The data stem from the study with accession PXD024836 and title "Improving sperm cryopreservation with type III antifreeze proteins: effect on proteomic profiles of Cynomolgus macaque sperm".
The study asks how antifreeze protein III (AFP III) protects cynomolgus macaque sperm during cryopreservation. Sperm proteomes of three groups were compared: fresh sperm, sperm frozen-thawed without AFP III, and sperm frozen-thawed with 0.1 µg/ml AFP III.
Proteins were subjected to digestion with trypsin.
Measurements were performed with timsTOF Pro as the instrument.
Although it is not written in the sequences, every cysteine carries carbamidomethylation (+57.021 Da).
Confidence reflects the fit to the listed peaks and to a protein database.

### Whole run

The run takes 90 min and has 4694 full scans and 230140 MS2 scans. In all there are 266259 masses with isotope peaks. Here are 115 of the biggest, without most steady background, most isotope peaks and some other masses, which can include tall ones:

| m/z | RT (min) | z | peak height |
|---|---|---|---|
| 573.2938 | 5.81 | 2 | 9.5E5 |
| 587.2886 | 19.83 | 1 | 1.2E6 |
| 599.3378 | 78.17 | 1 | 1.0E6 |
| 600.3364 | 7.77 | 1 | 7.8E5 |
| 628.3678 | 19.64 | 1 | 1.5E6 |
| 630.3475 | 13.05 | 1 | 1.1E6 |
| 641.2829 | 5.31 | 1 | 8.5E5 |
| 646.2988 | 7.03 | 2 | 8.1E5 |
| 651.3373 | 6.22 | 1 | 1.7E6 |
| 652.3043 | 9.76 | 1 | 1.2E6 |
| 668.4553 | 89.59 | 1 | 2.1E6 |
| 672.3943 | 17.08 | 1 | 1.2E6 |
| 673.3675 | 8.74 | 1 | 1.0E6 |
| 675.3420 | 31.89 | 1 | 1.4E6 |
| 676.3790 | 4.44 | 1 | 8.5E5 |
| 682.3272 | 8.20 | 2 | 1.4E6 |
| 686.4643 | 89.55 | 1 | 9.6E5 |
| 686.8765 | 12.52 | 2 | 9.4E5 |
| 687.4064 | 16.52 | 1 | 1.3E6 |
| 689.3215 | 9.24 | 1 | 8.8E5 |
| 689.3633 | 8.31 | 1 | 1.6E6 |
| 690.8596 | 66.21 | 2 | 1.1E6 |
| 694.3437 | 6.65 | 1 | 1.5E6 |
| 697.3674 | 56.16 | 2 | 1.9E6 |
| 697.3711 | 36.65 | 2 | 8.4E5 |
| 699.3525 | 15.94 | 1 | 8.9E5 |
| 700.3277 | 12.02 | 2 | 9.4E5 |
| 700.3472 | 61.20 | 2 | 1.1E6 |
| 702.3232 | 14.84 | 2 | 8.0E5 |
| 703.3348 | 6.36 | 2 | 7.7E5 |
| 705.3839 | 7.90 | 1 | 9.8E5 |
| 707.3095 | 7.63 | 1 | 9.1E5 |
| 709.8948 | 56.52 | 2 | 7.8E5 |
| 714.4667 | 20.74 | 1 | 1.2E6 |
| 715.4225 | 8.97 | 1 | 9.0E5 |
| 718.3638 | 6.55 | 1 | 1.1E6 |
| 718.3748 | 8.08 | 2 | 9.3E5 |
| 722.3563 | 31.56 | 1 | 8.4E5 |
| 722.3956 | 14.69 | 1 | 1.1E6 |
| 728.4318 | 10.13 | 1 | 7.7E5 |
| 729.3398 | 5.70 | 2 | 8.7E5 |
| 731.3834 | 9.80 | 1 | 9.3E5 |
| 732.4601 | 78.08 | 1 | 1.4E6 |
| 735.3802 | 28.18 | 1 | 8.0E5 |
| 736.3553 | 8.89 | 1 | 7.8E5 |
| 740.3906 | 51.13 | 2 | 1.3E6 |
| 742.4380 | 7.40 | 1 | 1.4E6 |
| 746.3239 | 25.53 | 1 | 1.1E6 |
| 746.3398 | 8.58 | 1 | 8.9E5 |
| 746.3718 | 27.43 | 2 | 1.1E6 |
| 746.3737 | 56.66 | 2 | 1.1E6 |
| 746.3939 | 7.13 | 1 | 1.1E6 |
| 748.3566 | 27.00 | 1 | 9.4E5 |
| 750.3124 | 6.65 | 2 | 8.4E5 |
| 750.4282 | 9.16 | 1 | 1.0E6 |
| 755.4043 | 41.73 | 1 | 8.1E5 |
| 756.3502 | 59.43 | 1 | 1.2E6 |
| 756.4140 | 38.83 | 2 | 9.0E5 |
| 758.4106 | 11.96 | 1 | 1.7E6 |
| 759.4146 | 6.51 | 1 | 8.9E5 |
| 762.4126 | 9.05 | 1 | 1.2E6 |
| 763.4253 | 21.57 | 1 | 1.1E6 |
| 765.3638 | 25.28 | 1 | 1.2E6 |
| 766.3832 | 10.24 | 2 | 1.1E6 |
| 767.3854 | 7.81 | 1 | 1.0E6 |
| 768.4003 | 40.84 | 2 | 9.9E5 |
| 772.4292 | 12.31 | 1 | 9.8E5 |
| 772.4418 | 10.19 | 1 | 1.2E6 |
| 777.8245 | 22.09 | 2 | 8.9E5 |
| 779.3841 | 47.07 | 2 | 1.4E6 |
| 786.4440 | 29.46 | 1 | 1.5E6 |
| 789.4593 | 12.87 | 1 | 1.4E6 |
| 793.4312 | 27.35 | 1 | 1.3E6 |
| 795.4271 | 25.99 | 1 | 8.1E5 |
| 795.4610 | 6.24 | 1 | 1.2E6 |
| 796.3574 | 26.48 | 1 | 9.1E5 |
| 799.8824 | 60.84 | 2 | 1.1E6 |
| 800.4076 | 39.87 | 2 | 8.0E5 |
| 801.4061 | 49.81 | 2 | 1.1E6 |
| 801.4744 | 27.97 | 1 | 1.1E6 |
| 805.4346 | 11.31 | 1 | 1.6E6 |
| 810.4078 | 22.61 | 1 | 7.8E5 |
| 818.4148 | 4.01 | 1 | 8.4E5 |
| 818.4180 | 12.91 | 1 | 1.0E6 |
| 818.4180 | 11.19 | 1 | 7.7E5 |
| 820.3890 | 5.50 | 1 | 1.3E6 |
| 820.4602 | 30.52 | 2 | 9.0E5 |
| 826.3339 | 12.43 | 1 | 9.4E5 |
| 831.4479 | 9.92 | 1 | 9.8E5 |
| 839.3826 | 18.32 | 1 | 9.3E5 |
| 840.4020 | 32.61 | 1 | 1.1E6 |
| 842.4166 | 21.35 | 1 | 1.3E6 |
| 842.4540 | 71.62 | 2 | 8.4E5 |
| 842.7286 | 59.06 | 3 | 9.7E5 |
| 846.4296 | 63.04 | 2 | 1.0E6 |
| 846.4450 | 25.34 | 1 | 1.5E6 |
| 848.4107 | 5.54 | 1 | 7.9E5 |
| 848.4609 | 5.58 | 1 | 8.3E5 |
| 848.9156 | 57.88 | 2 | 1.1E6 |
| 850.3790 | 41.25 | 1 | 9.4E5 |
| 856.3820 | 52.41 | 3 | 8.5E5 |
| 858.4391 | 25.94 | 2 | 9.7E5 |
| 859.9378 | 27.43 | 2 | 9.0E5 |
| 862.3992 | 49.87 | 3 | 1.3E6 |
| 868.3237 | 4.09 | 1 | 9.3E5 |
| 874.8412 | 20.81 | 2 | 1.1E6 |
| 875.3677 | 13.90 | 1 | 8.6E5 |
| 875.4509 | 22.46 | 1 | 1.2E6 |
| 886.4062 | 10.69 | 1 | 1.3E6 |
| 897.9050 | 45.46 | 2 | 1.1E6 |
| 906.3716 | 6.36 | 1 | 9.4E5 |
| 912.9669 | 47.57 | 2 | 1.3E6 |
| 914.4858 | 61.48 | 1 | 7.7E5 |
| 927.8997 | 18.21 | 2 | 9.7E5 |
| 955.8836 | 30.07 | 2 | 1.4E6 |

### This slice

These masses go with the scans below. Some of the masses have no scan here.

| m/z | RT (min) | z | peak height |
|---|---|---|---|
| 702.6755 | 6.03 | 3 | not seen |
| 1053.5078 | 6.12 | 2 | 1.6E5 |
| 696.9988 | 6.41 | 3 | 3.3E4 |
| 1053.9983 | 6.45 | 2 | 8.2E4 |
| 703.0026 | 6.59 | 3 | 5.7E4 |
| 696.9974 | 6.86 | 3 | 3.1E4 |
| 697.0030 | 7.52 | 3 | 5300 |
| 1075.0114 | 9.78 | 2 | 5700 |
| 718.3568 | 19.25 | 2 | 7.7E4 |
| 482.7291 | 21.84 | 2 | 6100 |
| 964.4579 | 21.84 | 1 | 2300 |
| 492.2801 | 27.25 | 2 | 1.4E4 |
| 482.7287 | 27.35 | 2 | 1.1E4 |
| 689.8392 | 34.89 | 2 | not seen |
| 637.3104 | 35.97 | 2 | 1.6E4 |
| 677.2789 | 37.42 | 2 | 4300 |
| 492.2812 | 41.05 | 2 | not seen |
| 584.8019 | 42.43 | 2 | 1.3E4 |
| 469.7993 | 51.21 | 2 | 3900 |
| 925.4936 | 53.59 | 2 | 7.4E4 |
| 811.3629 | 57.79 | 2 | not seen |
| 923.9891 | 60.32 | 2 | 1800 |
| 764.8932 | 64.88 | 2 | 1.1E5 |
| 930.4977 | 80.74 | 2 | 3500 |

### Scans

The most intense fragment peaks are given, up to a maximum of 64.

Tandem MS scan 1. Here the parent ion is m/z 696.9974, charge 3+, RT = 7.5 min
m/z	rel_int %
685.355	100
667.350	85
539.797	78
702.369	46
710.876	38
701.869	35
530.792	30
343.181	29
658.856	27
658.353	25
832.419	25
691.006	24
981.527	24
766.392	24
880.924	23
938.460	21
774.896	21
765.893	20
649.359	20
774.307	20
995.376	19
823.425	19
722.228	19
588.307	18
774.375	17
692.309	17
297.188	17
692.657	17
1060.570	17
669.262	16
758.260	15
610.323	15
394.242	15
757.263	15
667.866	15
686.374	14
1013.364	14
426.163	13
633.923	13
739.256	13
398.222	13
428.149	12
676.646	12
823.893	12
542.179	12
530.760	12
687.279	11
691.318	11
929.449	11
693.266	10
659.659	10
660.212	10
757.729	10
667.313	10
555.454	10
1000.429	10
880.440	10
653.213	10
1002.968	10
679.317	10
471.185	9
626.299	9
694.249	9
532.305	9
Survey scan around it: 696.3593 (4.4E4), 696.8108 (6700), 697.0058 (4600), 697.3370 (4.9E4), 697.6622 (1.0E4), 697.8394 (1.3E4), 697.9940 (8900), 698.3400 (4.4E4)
Putative peptide: NTNNNQ[Ammonia-loss]SPSAPPAKPPSTQR [long shot, 25%]; NTNNN[Ammonia-loss]QSPSAPPAKPPSTQR [long shot, 10%]; something else [likely, 65%]
Localization is not certain.
Annotation for the leading candidate: 588.307 [y5] | 685.355 [y6] | 343.181 [y6^2] | 981.527 [y9] | 539.797 [y10^2] | 710.876 [y14^2] | 766.392 [y15^2] | 823.425 [y16^2] | 880.440 [y17^2] | 669.262 [b6] | 667.350 [y6-18] | 398.222 [y7-18^2] | 1060.570 [y10-18] | 530.792 [y10-18^2] | 610.323 [y12-17^2] | 658.353 [y13-18^2] | 658.856 [y13-17^2] | 701.869 [y14-18^2] | 702.369 [y14-17^2] | 426.163 [b4-18] | 739.256 [b7-17] | 691.006 [precursor-18^3] | 691.318 [precursor-17^3] | 297.188 [internal-PAK] | 394.242 [internal-PPAK]

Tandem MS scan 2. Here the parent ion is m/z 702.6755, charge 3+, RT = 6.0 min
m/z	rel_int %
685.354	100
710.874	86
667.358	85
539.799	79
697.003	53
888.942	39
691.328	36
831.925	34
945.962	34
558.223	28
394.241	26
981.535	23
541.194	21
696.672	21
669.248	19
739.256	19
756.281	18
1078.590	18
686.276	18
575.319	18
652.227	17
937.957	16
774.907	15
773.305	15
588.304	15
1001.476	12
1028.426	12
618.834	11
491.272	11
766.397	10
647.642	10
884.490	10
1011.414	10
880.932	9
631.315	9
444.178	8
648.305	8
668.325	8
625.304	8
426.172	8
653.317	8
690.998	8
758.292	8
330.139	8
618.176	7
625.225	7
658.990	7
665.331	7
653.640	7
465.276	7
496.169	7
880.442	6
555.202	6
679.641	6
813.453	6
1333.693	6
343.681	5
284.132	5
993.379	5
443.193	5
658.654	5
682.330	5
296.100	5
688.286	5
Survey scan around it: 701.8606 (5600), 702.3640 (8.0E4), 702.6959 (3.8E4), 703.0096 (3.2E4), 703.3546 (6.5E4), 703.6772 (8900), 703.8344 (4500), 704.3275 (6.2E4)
Putative peptide: NTNNNQSPSAPPAKPPSTQR [near certain, 99%]
Annotation: 588.304 [y5] | 685.354 [y6] | 813.453 [y7] | 884.490 [y8] | 981.535 [y9] | 491.272 [y9^2] | 1078.590 [y10] | 539.799 [y10^2] | 575.319 [y11^2] | 618.834 [y12^2] | 1333.693 [y13] | 667.358 [y13^2] | 710.874 [y14^2] | 774.907 [y15^2] | 831.925 [y16^2] | 888.942 [y17^2] | 945.962 [y18^2] | 330.139 [b3] | 444.178 [b4] | 558.223 [b5] | 686.276 [b6] | 773.305 [b7] | 1028.426 [b10] | 668.325 [y6-17] | 766.397 [y15-17^2] | 880.442 [y17-17^2] | 426.172 [b4-18] | 541.194 [b5-17] | 669.248 [b6-17] | 756.281 [b7-17] | 1011.414 [b10-17] | 696.672 [precursor-18^3] | 697.003 [precursor-17^3] | 394.241 [internal-PPAK]

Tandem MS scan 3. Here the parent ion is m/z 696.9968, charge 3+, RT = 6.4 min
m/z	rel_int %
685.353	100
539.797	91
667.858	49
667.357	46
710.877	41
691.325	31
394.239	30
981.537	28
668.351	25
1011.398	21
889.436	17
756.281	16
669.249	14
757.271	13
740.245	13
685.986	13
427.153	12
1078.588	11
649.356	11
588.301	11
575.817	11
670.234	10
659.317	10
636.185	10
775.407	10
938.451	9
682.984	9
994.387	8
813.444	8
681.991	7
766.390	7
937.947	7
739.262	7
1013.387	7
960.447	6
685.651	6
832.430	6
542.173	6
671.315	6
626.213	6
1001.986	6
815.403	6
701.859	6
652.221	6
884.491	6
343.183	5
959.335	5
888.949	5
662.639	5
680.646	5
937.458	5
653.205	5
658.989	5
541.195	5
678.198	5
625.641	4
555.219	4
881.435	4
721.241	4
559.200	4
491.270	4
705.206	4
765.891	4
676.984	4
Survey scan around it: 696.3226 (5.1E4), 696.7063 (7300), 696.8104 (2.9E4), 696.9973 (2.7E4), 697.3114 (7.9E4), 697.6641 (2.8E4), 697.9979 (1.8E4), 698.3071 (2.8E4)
Putative peptide: NTNNNQ[Ammonia-loss]SPSAPPAKPPSTQR [long shot, 30%]; NTN[Ammonia-loss]NNQSPSAPPAKPPSTQR [long shot, 25%]; N[Ammonia-loss]TNNNQSPSAPPAKPPSTQR [long shot, 10%]; NTNNN[Ammonia-loss]QSPSAPPAKPPSTQR [long shot, 5%]; something else [long shot, 30%]
Localization is not certain.
Annotation for the leading candidate: 588.301 [y5] | 685.353 [y6] | 343.183 [y6^2] | 813.444 [y7] | 884.491 [y8] | 981.537 [y9] | 491.270 [y9^2] | 1078.588 [y10] | 539.797 [y10^2] | 667.357 [y13^2] | 710.877 [y14^2] | 766.390 [y15^2] | 937.458 [y18^2] | 658.989 [y19^3] | 669.249 [b6] | 756.281 [b7] | 1011.398 [b10] | 701.859 [y14-18^2] | 427.153 [b4-17] | 541.195 [b5-17] | 652.221 [b6-17] | 739.262 [b7-17] | 994.387 [b10-17] | 691.325 [precursor-17^3] | 394.239 [internal-PPAK] | 659.317 [y19^3+i] | 667.858 [y13^2+i]

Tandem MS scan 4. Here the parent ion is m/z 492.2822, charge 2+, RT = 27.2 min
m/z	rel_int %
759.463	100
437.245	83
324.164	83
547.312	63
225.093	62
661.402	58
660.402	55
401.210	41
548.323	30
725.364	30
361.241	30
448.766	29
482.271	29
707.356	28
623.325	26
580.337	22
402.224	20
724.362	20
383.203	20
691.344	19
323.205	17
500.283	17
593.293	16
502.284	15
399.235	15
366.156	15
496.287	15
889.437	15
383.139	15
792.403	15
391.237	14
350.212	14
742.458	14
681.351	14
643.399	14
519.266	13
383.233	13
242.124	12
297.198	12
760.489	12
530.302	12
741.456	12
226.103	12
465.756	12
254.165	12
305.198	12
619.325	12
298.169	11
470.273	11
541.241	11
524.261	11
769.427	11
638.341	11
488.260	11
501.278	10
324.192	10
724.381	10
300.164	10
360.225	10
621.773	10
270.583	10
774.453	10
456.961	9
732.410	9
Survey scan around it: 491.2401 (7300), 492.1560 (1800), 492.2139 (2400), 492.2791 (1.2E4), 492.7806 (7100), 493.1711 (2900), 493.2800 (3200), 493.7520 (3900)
Putative peptide: SHVIWTLK [near certain, 99%]
Annotation: 361.241 [y3] | 547.312 [y4] | 660.402 [y5] | 759.463 [y6] | 448.766 [y7^2] | 225.093 [b2] | 324.164 [b3] | 437.245 [b4] | 623.325 [b5] | 741.456 [y6-18] | 399.235 [internal-VIW] | 500.283 [internal-VIWT]

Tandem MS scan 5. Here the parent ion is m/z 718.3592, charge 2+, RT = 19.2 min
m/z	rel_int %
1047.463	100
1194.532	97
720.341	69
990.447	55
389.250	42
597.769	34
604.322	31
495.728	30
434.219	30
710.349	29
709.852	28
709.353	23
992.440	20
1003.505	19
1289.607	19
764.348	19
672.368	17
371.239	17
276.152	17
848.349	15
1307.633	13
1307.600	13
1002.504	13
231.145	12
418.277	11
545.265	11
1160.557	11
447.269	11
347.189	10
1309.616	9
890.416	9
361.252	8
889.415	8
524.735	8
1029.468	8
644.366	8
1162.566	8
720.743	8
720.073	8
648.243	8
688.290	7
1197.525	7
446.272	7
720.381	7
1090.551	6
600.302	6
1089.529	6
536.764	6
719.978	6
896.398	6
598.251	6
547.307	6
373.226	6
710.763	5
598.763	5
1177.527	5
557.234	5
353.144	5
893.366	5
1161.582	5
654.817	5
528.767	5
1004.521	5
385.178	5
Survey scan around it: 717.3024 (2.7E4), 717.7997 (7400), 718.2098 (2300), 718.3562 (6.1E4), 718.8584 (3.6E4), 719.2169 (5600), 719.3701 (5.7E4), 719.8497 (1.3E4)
Putative peptide: KLFGPECGLSAEK [near certain, 99%]
Annotation: 276.152 [y2] | 347.189 [y3] | 434.219 [y4] | 547.307 [y5] | 604.322 [y6] | 764.348 [y7] | 990.447 [y9] | 495.728 [y9^2] | 1047.463 [y10] | 1194.532 [y11] | 597.769 [y11^2] | 1307.633 [y12] | 389.250 [b3] | 446.272 [b4] | 672.368 [b6] | 889.415 [b8] | 1002.504 [b9] | 1089.529 [b10] | 545.265 [b10^2] | 1160.557 [b11] | 1289.607 [b12] | 1029.468 [y10-18] | 1177.527 [y11-17] | 371.239 [b3-18] | 536.764 [b10-17^2] | 361.252 [a3] | 418.277 [a4] | 644.366 [a6] | 709.353 [precursor-18^2] | 709.852 [precursor-17^2] | 557.234 [internal-PECGL] | 710.349 [precursor-17^2+i] | 890.416 [b8+i]

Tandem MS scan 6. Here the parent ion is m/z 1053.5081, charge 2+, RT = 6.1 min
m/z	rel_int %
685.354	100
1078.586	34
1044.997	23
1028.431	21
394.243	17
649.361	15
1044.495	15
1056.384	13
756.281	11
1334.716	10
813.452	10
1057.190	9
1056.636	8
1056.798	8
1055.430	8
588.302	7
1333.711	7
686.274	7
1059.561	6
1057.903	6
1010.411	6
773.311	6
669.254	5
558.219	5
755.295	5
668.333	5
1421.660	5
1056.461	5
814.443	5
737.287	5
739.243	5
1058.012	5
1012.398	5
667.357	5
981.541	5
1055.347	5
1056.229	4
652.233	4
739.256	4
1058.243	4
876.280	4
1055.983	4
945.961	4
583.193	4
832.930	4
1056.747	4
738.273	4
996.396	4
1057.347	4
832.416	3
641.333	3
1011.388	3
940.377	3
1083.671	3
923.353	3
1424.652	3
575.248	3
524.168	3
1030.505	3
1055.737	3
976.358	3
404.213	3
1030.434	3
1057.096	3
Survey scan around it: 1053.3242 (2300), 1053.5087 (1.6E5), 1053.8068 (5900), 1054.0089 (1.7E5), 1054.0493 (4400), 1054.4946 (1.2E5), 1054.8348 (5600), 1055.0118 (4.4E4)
Same neutral mass as scan 2, in a different charge state and at about the same time. The peaks in common include that scan's y5, y6, y7, y9, y10, y13, y13^2 and y18^2.
Putative peptide: NTNNNQSPSAPPAKPPSTQR [very likely, 90%]
Annotation: 588.302 [y5] | 685.354 [y6] | 813.452 [y7] | 981.541 [y9] | 1078.586 [y10] | 1333.711 [y13] | 667.357 [y13^2] | 945.961 [y18^2] | 558.219 [b5] | 686.274 [b6] | 773.311 [b7] | 1028.431 [b10] | 1421.660 [b14] | 668.333 [y6-17] | 669.254 [b6-17] | 755.295 [b7-18] | 756.281 [b7-17] | 940.377 [b9-17] | 1010.411 [b10-18] | 1011.388 [b10-17] | 1044.495 [precursor-18^2] | 1044.997 [precursor-17^2] | 394.243 [internal-PPAK] | 1334.716 [y13+i]

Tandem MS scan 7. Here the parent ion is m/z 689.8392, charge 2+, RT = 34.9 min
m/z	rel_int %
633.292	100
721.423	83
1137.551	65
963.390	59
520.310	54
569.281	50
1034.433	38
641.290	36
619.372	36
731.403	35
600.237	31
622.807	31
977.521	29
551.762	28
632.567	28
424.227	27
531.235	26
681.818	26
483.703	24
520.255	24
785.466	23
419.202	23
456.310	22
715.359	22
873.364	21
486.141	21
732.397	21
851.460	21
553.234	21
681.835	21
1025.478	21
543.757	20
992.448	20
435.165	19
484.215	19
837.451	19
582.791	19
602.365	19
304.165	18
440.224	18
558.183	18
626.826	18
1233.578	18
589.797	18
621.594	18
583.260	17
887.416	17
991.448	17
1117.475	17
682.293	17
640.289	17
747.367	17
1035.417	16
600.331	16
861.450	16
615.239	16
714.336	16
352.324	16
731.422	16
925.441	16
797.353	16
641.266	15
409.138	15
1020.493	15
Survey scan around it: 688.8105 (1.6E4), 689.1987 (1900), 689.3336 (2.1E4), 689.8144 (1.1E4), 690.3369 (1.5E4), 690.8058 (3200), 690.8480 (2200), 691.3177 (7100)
Putative peptide: LYT[Dehydrated]CQEWAVVK [likely, 75%]; something else [long shot, 25%]
Annotation: 602.365 [y5] | 731.403 [y6] | 551.762 [y9^2] | 633.292 [y10^2] | 963.390 [b7] | 1034.433 [b8]

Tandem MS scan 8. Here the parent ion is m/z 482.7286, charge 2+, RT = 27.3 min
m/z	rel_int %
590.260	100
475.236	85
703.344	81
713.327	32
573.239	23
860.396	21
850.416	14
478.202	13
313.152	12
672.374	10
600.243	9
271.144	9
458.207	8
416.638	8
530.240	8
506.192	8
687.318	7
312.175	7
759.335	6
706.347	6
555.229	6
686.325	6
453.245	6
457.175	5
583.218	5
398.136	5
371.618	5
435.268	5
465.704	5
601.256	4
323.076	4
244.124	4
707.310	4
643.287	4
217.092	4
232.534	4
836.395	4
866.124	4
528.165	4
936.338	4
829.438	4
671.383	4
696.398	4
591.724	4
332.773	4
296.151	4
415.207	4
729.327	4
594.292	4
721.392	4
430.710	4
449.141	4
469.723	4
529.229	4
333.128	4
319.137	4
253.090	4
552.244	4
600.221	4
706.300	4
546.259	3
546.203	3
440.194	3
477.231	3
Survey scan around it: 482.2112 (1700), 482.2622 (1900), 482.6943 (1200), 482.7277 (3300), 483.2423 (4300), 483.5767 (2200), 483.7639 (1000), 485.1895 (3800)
Putative peptide: NFLDYHR [near certain, 99%]
Annotation: 312.175 [y2] | 475.236 [y3] | 590.260 [y4] | 703.344 [y5] | 850.416 [y6] | 458.207 [y3-17] | 573.239 [y4-17] | 686.325 [y5-17]

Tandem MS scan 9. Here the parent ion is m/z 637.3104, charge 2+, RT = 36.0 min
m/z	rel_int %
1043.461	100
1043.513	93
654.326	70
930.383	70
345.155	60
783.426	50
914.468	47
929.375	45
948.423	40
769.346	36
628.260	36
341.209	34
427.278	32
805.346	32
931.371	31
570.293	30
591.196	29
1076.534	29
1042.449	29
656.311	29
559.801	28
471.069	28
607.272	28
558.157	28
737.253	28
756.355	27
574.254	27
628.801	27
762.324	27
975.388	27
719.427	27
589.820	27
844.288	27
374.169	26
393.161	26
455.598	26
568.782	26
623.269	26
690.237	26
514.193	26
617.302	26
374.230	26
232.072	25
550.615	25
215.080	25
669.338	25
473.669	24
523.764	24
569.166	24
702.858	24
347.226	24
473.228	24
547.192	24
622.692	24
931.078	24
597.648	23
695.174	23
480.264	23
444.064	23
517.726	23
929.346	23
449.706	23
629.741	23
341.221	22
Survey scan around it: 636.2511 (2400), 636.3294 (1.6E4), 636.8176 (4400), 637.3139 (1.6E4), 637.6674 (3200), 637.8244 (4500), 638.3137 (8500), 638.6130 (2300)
Putative peptide: VMEMNSIQPPK [likely, 75%]; something else [long shot, 25%]
Annotation: 341.221 [y3] | 783.426 [y7] | 914.468 [y8] | 1043.513 [y9] | 805.346 [b7] | 628.801 [precursor-17^2]

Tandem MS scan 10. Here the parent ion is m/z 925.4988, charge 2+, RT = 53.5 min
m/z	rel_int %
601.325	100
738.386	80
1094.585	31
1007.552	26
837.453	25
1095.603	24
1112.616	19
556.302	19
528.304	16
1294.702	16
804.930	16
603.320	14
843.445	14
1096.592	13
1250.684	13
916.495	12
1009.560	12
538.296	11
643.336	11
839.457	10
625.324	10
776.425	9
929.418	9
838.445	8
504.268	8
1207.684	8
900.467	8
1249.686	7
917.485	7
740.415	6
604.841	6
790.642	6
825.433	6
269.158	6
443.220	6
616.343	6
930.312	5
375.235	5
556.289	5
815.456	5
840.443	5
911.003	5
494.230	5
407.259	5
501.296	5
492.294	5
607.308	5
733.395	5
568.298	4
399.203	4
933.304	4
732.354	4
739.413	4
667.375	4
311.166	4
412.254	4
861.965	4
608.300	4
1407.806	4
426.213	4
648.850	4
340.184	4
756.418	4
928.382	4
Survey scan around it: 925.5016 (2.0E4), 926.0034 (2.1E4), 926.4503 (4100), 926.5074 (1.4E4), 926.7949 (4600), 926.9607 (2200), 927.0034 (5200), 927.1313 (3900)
Putative peptide: AGLGSGLSLSGIVHPELSR [toss-up, 50%]; AGLGSGLSLSGLVHPELSR [toss-up, 50%]
I/L variants: identical fragment masses.
Annotation for the leading candidate: 375.235 [y3] | 504.268 [y4] | 601.325 [y5] | 738.386 [y6] | 837.453 [y7] | 1007.552 [y9] | 1094.585 [y10] | 1207.684 [y11] | 1294.702 [y12] | 1407.806 [y13] | 776.425 [y15^2] | 804.930 [y16^2] | 443.220 [b6] | 556.302 [b7] | 643.336 [b8] | 756.418 [b9] | 843.445 [b10] | 900.467 [b11] | 1112.616 [b13] | 1249.686 [b14] | 838.445 [b18^2] | 538.296 [b7-18] | 625.324 [b8-18] | 825.433 [b10-18] | 616.343 [b14-18^2] | 815.456 [a10] | 916.495 [precursor-18^2] | 340.184 [internal-PEL]

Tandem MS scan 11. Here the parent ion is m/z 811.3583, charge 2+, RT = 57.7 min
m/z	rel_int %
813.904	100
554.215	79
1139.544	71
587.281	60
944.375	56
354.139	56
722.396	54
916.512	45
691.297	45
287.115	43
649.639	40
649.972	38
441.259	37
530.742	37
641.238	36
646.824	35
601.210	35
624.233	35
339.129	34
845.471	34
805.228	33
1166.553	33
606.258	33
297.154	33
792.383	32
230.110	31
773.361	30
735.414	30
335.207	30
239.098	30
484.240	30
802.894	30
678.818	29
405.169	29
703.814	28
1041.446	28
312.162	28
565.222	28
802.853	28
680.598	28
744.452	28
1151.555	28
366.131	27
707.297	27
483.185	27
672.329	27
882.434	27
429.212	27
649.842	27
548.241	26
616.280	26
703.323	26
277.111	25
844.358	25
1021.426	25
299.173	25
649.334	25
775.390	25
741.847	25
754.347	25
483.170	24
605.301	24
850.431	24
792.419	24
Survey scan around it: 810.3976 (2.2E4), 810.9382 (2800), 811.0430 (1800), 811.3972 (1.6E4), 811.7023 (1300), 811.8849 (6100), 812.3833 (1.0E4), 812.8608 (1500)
Putative peptide: DTHEASFLSALYMH [toss-up, 50%]; something else [toss-up, 50%]
Annotation: 287.115 [y2] | 1139.544 [y10] | 703.323 [y12^2] | 354.139 [b3] | 483.185 [b4] | 554.215 [b5] | 641.238 [b6] | 1041.446 [b10-18] | 802.853 [precursor-17^2]

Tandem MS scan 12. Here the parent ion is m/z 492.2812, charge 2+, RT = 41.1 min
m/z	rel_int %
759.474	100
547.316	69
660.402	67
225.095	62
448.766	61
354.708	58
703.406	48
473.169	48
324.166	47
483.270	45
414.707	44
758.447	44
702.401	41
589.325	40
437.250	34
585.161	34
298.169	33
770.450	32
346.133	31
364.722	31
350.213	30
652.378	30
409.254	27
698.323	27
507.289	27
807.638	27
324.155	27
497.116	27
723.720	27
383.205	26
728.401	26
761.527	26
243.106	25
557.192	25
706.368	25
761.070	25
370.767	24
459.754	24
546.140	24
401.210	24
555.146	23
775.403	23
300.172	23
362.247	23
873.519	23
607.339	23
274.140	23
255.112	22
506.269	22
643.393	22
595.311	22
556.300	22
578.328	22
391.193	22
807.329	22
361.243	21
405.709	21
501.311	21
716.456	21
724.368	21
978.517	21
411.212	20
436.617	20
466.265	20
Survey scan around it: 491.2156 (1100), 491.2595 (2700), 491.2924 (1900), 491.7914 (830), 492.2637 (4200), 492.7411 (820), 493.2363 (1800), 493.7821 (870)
Same precursor as scan 4, but 14 min later. The peaks in common include that scan's b2, b3, b4, y3, y4, y5, y6 and y7^2.
Putative peptide: SHVIWTLK [near certain, 99%]
Annotation: 361.243 [y3] | 547.316 [y4] | 660.402 [y5] | 759.474 [y6] | 448.766 [y7^2] | 225.095 [b2] | 324.166 [b3] | 437.250 [b4] | 724.368 [b6] | 643.393 [y5-17] | 706.368 [b6-18] | 409.254 [a4] | 483.270 [precursor-18^2] | 350.213 [internal-HVI]

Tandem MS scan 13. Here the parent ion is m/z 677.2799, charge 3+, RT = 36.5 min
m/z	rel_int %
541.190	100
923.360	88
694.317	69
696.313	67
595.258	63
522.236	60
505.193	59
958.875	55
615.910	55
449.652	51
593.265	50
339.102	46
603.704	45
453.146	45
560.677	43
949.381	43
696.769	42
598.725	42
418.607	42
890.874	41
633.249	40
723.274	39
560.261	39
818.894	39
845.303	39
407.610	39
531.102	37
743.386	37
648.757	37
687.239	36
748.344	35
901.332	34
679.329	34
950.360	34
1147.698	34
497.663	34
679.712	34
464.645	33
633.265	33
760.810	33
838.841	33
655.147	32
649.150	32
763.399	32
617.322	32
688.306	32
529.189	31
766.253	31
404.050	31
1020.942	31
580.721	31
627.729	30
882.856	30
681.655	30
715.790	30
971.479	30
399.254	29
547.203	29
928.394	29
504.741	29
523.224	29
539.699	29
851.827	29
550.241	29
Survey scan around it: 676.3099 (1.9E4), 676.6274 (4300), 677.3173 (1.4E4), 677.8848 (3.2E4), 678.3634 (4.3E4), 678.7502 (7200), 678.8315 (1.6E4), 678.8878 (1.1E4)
Putative peptide: unidentified

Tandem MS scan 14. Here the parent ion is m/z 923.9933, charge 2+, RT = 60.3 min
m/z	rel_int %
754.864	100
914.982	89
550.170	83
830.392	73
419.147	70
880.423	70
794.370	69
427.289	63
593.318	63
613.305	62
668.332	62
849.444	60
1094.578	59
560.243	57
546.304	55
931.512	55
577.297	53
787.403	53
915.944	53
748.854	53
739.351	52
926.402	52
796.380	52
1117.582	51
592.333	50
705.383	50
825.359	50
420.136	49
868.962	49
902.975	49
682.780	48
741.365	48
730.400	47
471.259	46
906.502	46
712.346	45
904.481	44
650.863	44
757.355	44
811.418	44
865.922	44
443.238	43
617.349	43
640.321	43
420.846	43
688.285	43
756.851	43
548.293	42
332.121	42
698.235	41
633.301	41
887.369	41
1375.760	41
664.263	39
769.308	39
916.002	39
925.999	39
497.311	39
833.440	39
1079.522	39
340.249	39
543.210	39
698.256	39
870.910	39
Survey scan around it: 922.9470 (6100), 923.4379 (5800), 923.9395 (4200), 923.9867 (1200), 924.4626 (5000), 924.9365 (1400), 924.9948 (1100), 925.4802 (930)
Putative peptide: LLLSSSEWVQSETLVR [very likely, 90%]
Annotation: 617.349 [y5] | 931.512 [y8] | 1117.582 [y9] | 427.289 [b4] | 730.400 [b7] | 914.982 [precursor-18^2]

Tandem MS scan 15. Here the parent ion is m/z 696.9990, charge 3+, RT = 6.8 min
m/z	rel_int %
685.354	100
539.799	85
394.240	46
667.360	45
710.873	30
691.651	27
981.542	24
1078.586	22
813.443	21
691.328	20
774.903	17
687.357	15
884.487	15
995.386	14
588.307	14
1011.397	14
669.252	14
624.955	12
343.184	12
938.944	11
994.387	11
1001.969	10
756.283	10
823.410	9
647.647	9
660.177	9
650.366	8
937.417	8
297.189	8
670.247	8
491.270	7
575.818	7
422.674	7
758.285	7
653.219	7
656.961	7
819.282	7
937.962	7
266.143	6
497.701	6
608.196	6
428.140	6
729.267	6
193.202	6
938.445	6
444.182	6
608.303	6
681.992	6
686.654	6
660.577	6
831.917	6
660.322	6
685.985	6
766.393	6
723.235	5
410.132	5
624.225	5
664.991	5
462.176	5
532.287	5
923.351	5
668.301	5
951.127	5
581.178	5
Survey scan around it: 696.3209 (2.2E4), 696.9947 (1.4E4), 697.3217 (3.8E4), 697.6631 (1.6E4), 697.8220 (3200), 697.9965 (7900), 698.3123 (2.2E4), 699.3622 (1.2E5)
Putative peptide: NTNNN[Ammonia-loss]QSPSAPPAKPPSTQR [long shot, 35%]; NTNNNQ[Ammonia-loss]SPSAPPAKPPSTQR [long shot, 10%]; N[Ammonia-loss]TNNNQSPSAPPAKPPSTQR [long shot, 10%]; NTNN[Ammonia-loss]NQSPSAPPAKPPSTQR [long shot, 10%]; something else [long shot, 35%]
Localization is not certain.
Annotation for the leading candidate: 588.307 [y5] | 685.354 [y6] | 343.184 [y6^2] | 813.443 [y7] | 884.487 [y8] | 981.542 [y9] | 491.270 [y9^2] | 1078.586 [y10] | 539.799 [y10^2] | 667.360 [y13^2] | 710.873 [y14^2] | 774.903 [y15^2] | 823.410 [y16^2] | 444.182 [b4] | 669.252 [b6] | 756.283 [b7] | 1011.397 [b10] | 766.393 [y15-17^2] | 923.351 [b9-17] | 994.387 [b10-17] | 691.328 [precursor-17^3] | 297.189 [internal-PAK] | 394.240 [internal-PPAK]

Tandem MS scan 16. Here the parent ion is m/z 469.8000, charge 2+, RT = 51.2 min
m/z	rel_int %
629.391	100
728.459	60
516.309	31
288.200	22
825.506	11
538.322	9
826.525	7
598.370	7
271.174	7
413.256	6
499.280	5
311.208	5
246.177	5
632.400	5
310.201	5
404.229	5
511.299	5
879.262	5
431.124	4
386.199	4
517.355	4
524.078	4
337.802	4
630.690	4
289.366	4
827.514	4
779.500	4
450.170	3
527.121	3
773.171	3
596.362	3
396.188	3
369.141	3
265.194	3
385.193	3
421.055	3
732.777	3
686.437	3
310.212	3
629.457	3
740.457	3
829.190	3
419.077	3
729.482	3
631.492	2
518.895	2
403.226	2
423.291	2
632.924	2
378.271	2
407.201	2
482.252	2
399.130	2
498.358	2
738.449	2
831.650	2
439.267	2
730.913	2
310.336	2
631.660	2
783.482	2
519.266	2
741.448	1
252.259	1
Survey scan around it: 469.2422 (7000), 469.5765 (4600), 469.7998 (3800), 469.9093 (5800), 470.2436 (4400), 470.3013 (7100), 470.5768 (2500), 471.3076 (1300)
Putative peptide: LPVIIDLR [near certain, 99%]
Annotation: 288.200 [y2] | 403.226 [y3] | 516.309 [y4] | 629.391 [y5] | 728.459 [y6] | 825.506 [y7] | 413.256 [y7^2] | 310.212 [b3] | 423.291 [b4] | 271.174 [y2-17] | 386.199 [y3-17] | 499.280 [y4-17]

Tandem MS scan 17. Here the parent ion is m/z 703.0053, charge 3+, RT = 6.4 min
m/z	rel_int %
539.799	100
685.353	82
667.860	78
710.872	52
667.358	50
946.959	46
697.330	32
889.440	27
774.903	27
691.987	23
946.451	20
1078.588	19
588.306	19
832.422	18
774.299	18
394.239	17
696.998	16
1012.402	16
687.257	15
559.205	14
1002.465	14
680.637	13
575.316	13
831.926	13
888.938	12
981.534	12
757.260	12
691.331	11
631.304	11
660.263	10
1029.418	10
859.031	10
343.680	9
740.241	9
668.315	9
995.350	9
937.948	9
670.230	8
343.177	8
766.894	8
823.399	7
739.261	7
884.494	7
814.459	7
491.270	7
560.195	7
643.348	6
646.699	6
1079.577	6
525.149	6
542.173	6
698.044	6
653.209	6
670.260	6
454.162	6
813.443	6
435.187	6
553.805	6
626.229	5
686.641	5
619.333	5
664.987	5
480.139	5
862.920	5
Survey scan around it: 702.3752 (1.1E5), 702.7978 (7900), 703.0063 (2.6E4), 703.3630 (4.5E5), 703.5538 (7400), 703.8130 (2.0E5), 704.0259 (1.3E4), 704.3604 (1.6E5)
Putative peptide: NTN[Deamidated]NNQSPSAPPAKPPSTQR [long shot, 35%]; NTNN[Deamidated]NQSPSAPPAKPPSTQR [long shot, 25%]; N[Deamidated]TNNNQSPSAPPAKPPSTQR [long shot, 20%]; NTNNN[Deamidated]QSPSAPPAKPPSTQR [long shot, 15%]
Localization is not certain.
Annotation for the leading candidate: 588.306 [y5] | 685.353 [y6] | 343.177 [y6^2] | 813.443 [y7] | 884.494 [y8] | 981.534 [y9] | 491.270 [y9^2] | 1078.588 [y10] | 539.799 [y10^2] | 575.316 [y11^2] | 667.358 [y13^2] | 710.872 [y14^2] | 774.903 [y15^2] | 831.926 [y16^2] | 888.938 [y17^2] | 946.451 [y18^2] | 631.304 [y18^3] | 664.987 [y19^3] | 559.205 [b5] | 687.257 [b6] | 774.299 [b7] | 1029.418 [b10] | 668.315 [y6-17] | 823.399 [y16-17^2] | 937.948 [y18-17^2] | 542.173 [b5-17] | 670.230 [b6-17] | 757.260 [b7-17] | 1012.402 [b10-17] | 696.998 [precursor-18^3] | 697.330 [precursor-17^3] | 394.239 [internal-PPAK] | 667.860 [y13^2+i] | 832.422 [y16^2+i] | 946.959 [y18^2+i]

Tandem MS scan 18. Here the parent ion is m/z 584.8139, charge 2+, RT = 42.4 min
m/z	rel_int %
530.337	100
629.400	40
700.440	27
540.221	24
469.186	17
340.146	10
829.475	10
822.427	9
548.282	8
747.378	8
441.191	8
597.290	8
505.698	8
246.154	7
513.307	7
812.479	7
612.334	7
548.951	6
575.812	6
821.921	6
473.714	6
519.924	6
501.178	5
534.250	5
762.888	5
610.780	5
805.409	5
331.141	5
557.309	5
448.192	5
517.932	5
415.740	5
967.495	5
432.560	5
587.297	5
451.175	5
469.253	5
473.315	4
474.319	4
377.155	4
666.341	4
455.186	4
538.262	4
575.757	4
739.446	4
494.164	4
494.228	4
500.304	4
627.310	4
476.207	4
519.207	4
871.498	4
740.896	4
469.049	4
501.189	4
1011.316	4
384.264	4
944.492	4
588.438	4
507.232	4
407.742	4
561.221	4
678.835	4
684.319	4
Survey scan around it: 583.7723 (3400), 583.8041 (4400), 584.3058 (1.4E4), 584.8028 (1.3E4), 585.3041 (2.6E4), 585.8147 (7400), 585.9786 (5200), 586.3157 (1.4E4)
Putative peptide: [Gln->pyro-Glu]-QLDEAVGKVAR [near certain, 99%]
Annotation: 246.154 [y2] | 473.315 [y4] | 530.337 [y5] | 629.400 [y6] | 700.440 [y7] | 829.475 [y8] | 944.492 [y9] | 340.146 [b3] | 469.186 [b4] | 540.221 [b5] | 513.307 [y5-17] | 451.175 [b4-18] | 441.191 [a4] | 575.812 [precursor-18^2]

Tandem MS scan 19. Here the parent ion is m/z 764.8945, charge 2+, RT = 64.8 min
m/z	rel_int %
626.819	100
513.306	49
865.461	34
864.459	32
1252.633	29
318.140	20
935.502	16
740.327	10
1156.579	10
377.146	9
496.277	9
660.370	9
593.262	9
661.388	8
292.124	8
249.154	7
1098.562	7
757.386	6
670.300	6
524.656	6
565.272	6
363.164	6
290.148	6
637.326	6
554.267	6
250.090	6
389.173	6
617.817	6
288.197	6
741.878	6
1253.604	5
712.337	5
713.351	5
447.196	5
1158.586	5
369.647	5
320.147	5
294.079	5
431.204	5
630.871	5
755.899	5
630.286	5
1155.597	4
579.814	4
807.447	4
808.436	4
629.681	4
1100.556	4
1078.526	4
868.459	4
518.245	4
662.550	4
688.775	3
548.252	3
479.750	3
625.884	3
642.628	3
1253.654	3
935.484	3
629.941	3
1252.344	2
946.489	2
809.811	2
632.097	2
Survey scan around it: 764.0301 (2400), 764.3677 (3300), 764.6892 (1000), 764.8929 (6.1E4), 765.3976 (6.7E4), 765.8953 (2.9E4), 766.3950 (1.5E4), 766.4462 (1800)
Putative peptide: YIPGYAGFFPQLR [near certain, 99%]
Annotation: 288.197 [y2] | 513.306 [y4] | 660.370 [y5] | 807.447 [y6] | 864.459 [y7] | 935.502 [y8] | 1098.562 [y9] | 1155.597 [y10] | 1252.633 [y11] | 626.819 [y11^2] | 496.277 [y4-17] | 249.154 [a2] | 755.899 [precursor-18^2] | 292.124 [internal-GYA] | 318.140 [internal-PGY] | 593.262 [internal-PGYAGF] | 865.461 [y7+i]

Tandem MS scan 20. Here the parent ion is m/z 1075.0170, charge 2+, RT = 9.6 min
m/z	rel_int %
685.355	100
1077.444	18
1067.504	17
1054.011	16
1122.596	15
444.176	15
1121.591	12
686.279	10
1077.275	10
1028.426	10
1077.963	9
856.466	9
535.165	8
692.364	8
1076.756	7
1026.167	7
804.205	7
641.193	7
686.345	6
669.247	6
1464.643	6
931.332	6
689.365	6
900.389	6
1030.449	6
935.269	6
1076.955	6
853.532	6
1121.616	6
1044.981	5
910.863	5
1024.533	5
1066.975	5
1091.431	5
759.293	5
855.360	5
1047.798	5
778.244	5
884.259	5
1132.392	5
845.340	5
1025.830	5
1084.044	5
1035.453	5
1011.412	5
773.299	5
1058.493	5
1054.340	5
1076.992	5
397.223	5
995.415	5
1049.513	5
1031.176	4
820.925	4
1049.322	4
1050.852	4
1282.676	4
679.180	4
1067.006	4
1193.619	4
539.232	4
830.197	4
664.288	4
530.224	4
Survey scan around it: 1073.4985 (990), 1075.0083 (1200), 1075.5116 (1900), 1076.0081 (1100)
Putative peptide: NTNNNQSPSAPPAK[Carbamyl]PPSTQR [toss-up, 40%]; something else [toss-up, 60%]
Annotation: 685.355 [y6] | 856.466 [y7] | 1024.533 [y9] | 1121.616 [y10] | 444.176 [b4] | 686.279 [b6] | 773.299 [b7] | 1028.426 [b10] | 1464.643 [b14] | 669.247 [b6-17] | 1011.412 [b10-17]

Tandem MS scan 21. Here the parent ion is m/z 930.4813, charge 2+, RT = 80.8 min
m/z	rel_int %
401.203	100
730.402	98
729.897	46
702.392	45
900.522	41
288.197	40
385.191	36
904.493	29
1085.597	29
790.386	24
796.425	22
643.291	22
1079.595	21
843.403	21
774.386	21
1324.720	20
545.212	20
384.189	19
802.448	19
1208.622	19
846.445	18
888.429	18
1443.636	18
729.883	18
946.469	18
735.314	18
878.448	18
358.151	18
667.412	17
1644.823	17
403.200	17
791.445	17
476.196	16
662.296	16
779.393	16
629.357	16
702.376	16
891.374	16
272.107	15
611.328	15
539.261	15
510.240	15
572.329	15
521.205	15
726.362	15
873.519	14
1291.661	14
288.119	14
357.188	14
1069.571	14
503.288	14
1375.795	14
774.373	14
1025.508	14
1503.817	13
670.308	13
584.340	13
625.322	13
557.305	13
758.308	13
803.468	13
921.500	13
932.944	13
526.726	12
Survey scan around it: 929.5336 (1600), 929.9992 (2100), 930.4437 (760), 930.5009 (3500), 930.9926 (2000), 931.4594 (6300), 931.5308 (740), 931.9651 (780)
Putative peptide: none found

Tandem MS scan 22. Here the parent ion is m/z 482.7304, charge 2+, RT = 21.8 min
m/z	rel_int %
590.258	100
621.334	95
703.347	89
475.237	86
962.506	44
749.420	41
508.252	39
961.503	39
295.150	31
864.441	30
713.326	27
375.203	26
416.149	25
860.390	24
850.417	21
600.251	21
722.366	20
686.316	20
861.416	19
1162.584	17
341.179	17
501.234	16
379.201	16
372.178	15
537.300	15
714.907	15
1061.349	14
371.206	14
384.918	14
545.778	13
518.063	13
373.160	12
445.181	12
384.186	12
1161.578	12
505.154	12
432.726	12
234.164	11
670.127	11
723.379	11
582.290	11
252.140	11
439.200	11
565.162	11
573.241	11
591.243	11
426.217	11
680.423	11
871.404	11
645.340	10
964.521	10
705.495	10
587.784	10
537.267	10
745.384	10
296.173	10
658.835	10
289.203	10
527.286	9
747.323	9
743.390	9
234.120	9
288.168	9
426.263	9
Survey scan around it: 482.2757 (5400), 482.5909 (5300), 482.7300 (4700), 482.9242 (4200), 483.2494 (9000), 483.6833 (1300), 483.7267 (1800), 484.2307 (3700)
The same precursor as scan 8, but 5 min earlier. The peaks in common include scan 8's y3, y4, y5 and y6.
Putative peptide: NFLDYHR [very likely, 95%]
Annotation: 475.237 [y3] | 590.258 [y4] | 703.347 [y5] | 850.417 [y6] | 375.203 [b3] | 295.150 [y2-17] | 573.241 [y4-17] | 686.316 [y5-17] | 234.120 [a2]

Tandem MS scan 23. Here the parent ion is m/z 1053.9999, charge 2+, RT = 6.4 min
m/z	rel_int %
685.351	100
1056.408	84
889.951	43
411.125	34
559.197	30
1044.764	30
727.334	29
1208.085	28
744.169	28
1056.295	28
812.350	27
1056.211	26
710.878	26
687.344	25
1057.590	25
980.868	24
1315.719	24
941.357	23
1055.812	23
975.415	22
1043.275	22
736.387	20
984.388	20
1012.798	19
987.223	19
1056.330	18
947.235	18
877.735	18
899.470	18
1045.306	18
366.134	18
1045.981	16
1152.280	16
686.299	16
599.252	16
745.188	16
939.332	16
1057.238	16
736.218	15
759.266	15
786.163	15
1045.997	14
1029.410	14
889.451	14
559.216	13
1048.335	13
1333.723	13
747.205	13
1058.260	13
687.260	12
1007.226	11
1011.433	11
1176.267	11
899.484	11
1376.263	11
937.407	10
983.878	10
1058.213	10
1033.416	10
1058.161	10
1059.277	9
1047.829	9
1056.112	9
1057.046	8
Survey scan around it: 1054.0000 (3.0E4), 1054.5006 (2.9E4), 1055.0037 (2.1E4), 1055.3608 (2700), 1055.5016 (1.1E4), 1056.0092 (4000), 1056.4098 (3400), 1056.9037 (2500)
Putative peptide: NTNNN[Deamidated]QSPSAPPAKPPSTQR [long shot, 20%]; N[Deamidated]TNNNQSPSAPPAKPPSTQR [long shot, 15%]; NTNN[Deamidated]NQSPSAPPAKPPSTQR [long shot, 10%]; NTNNNQ[Deamidated]SPSAPPAKPPSTQR [long shot, 5%]; something else [toss-up, 50%]
Localization is not certain.
Annotation for the leading candidate: 685.351 [y6] | 1333.723 [y13] | 710.878 [y14^2] | 889.451 [y17^2] | 559.216 [b5] | 687.260 [b6] | 1029.410 [b10] | 1315.719 [y13-18] | 941.357 [b9-17] | 1011.433 [b10-18]

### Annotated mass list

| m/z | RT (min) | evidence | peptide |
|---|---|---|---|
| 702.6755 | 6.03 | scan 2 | NTNNNQSPSAPPAKPPSTQR |
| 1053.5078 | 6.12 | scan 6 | NTNNNQSPSAPPAKPPSTQR |
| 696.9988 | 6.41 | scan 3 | NTNNNQ[Ammonia-loss]SPSAPPAKPPSTQR (only a guess) |
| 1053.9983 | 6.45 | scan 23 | NTNNN[Deamidated]QSPSAPPAKPPSTQR (only a guess) |
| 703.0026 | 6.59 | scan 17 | NTN[Deamidated]NNQSPSAPPAKPPSTQR (site uncertain) |
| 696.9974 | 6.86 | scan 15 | NTNNN[Ammonia-loss]QSPSAPPAKPPSTQR (only a guess) |
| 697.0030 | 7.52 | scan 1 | NTNNNQ[Ammonia-loss]SPSAPPAKPPSTQR (only a guess) |
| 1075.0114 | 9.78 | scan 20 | NTNNNQSPSAPPAK[Carbamyl]PPSTQR (only a guess) |
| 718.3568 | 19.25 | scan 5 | KLFGPECGLSAEK |
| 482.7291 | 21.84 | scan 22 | NFLDYHR |
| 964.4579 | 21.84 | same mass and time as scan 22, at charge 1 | NFLDYHR |
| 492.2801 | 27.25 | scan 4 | SHVIWTLK |
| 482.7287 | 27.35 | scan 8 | NFLDYHR |
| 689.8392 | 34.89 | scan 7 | LYT[Dehydrated]CQEWAVVK (uncertain) |
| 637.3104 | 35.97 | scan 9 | VMEMNSIQPPK (uncertain) |
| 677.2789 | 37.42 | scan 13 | unknown |
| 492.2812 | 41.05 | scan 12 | SHVIWTLK |
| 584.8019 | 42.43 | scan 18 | [Gln->pyro-Glu]-QLDEAVGKVAR |
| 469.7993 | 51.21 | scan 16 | LPVIIDLR |
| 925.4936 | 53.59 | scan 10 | AGLGSGLSLSGIVHPELSR (I or L uncertain) |
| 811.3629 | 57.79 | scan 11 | DTHEASFLSALYMH (only a guess) |
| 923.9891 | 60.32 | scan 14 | LLLSSSEWVQSETLVR |
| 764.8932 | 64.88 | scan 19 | YIPGYAGFFPQLR |
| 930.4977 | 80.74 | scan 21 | unknown |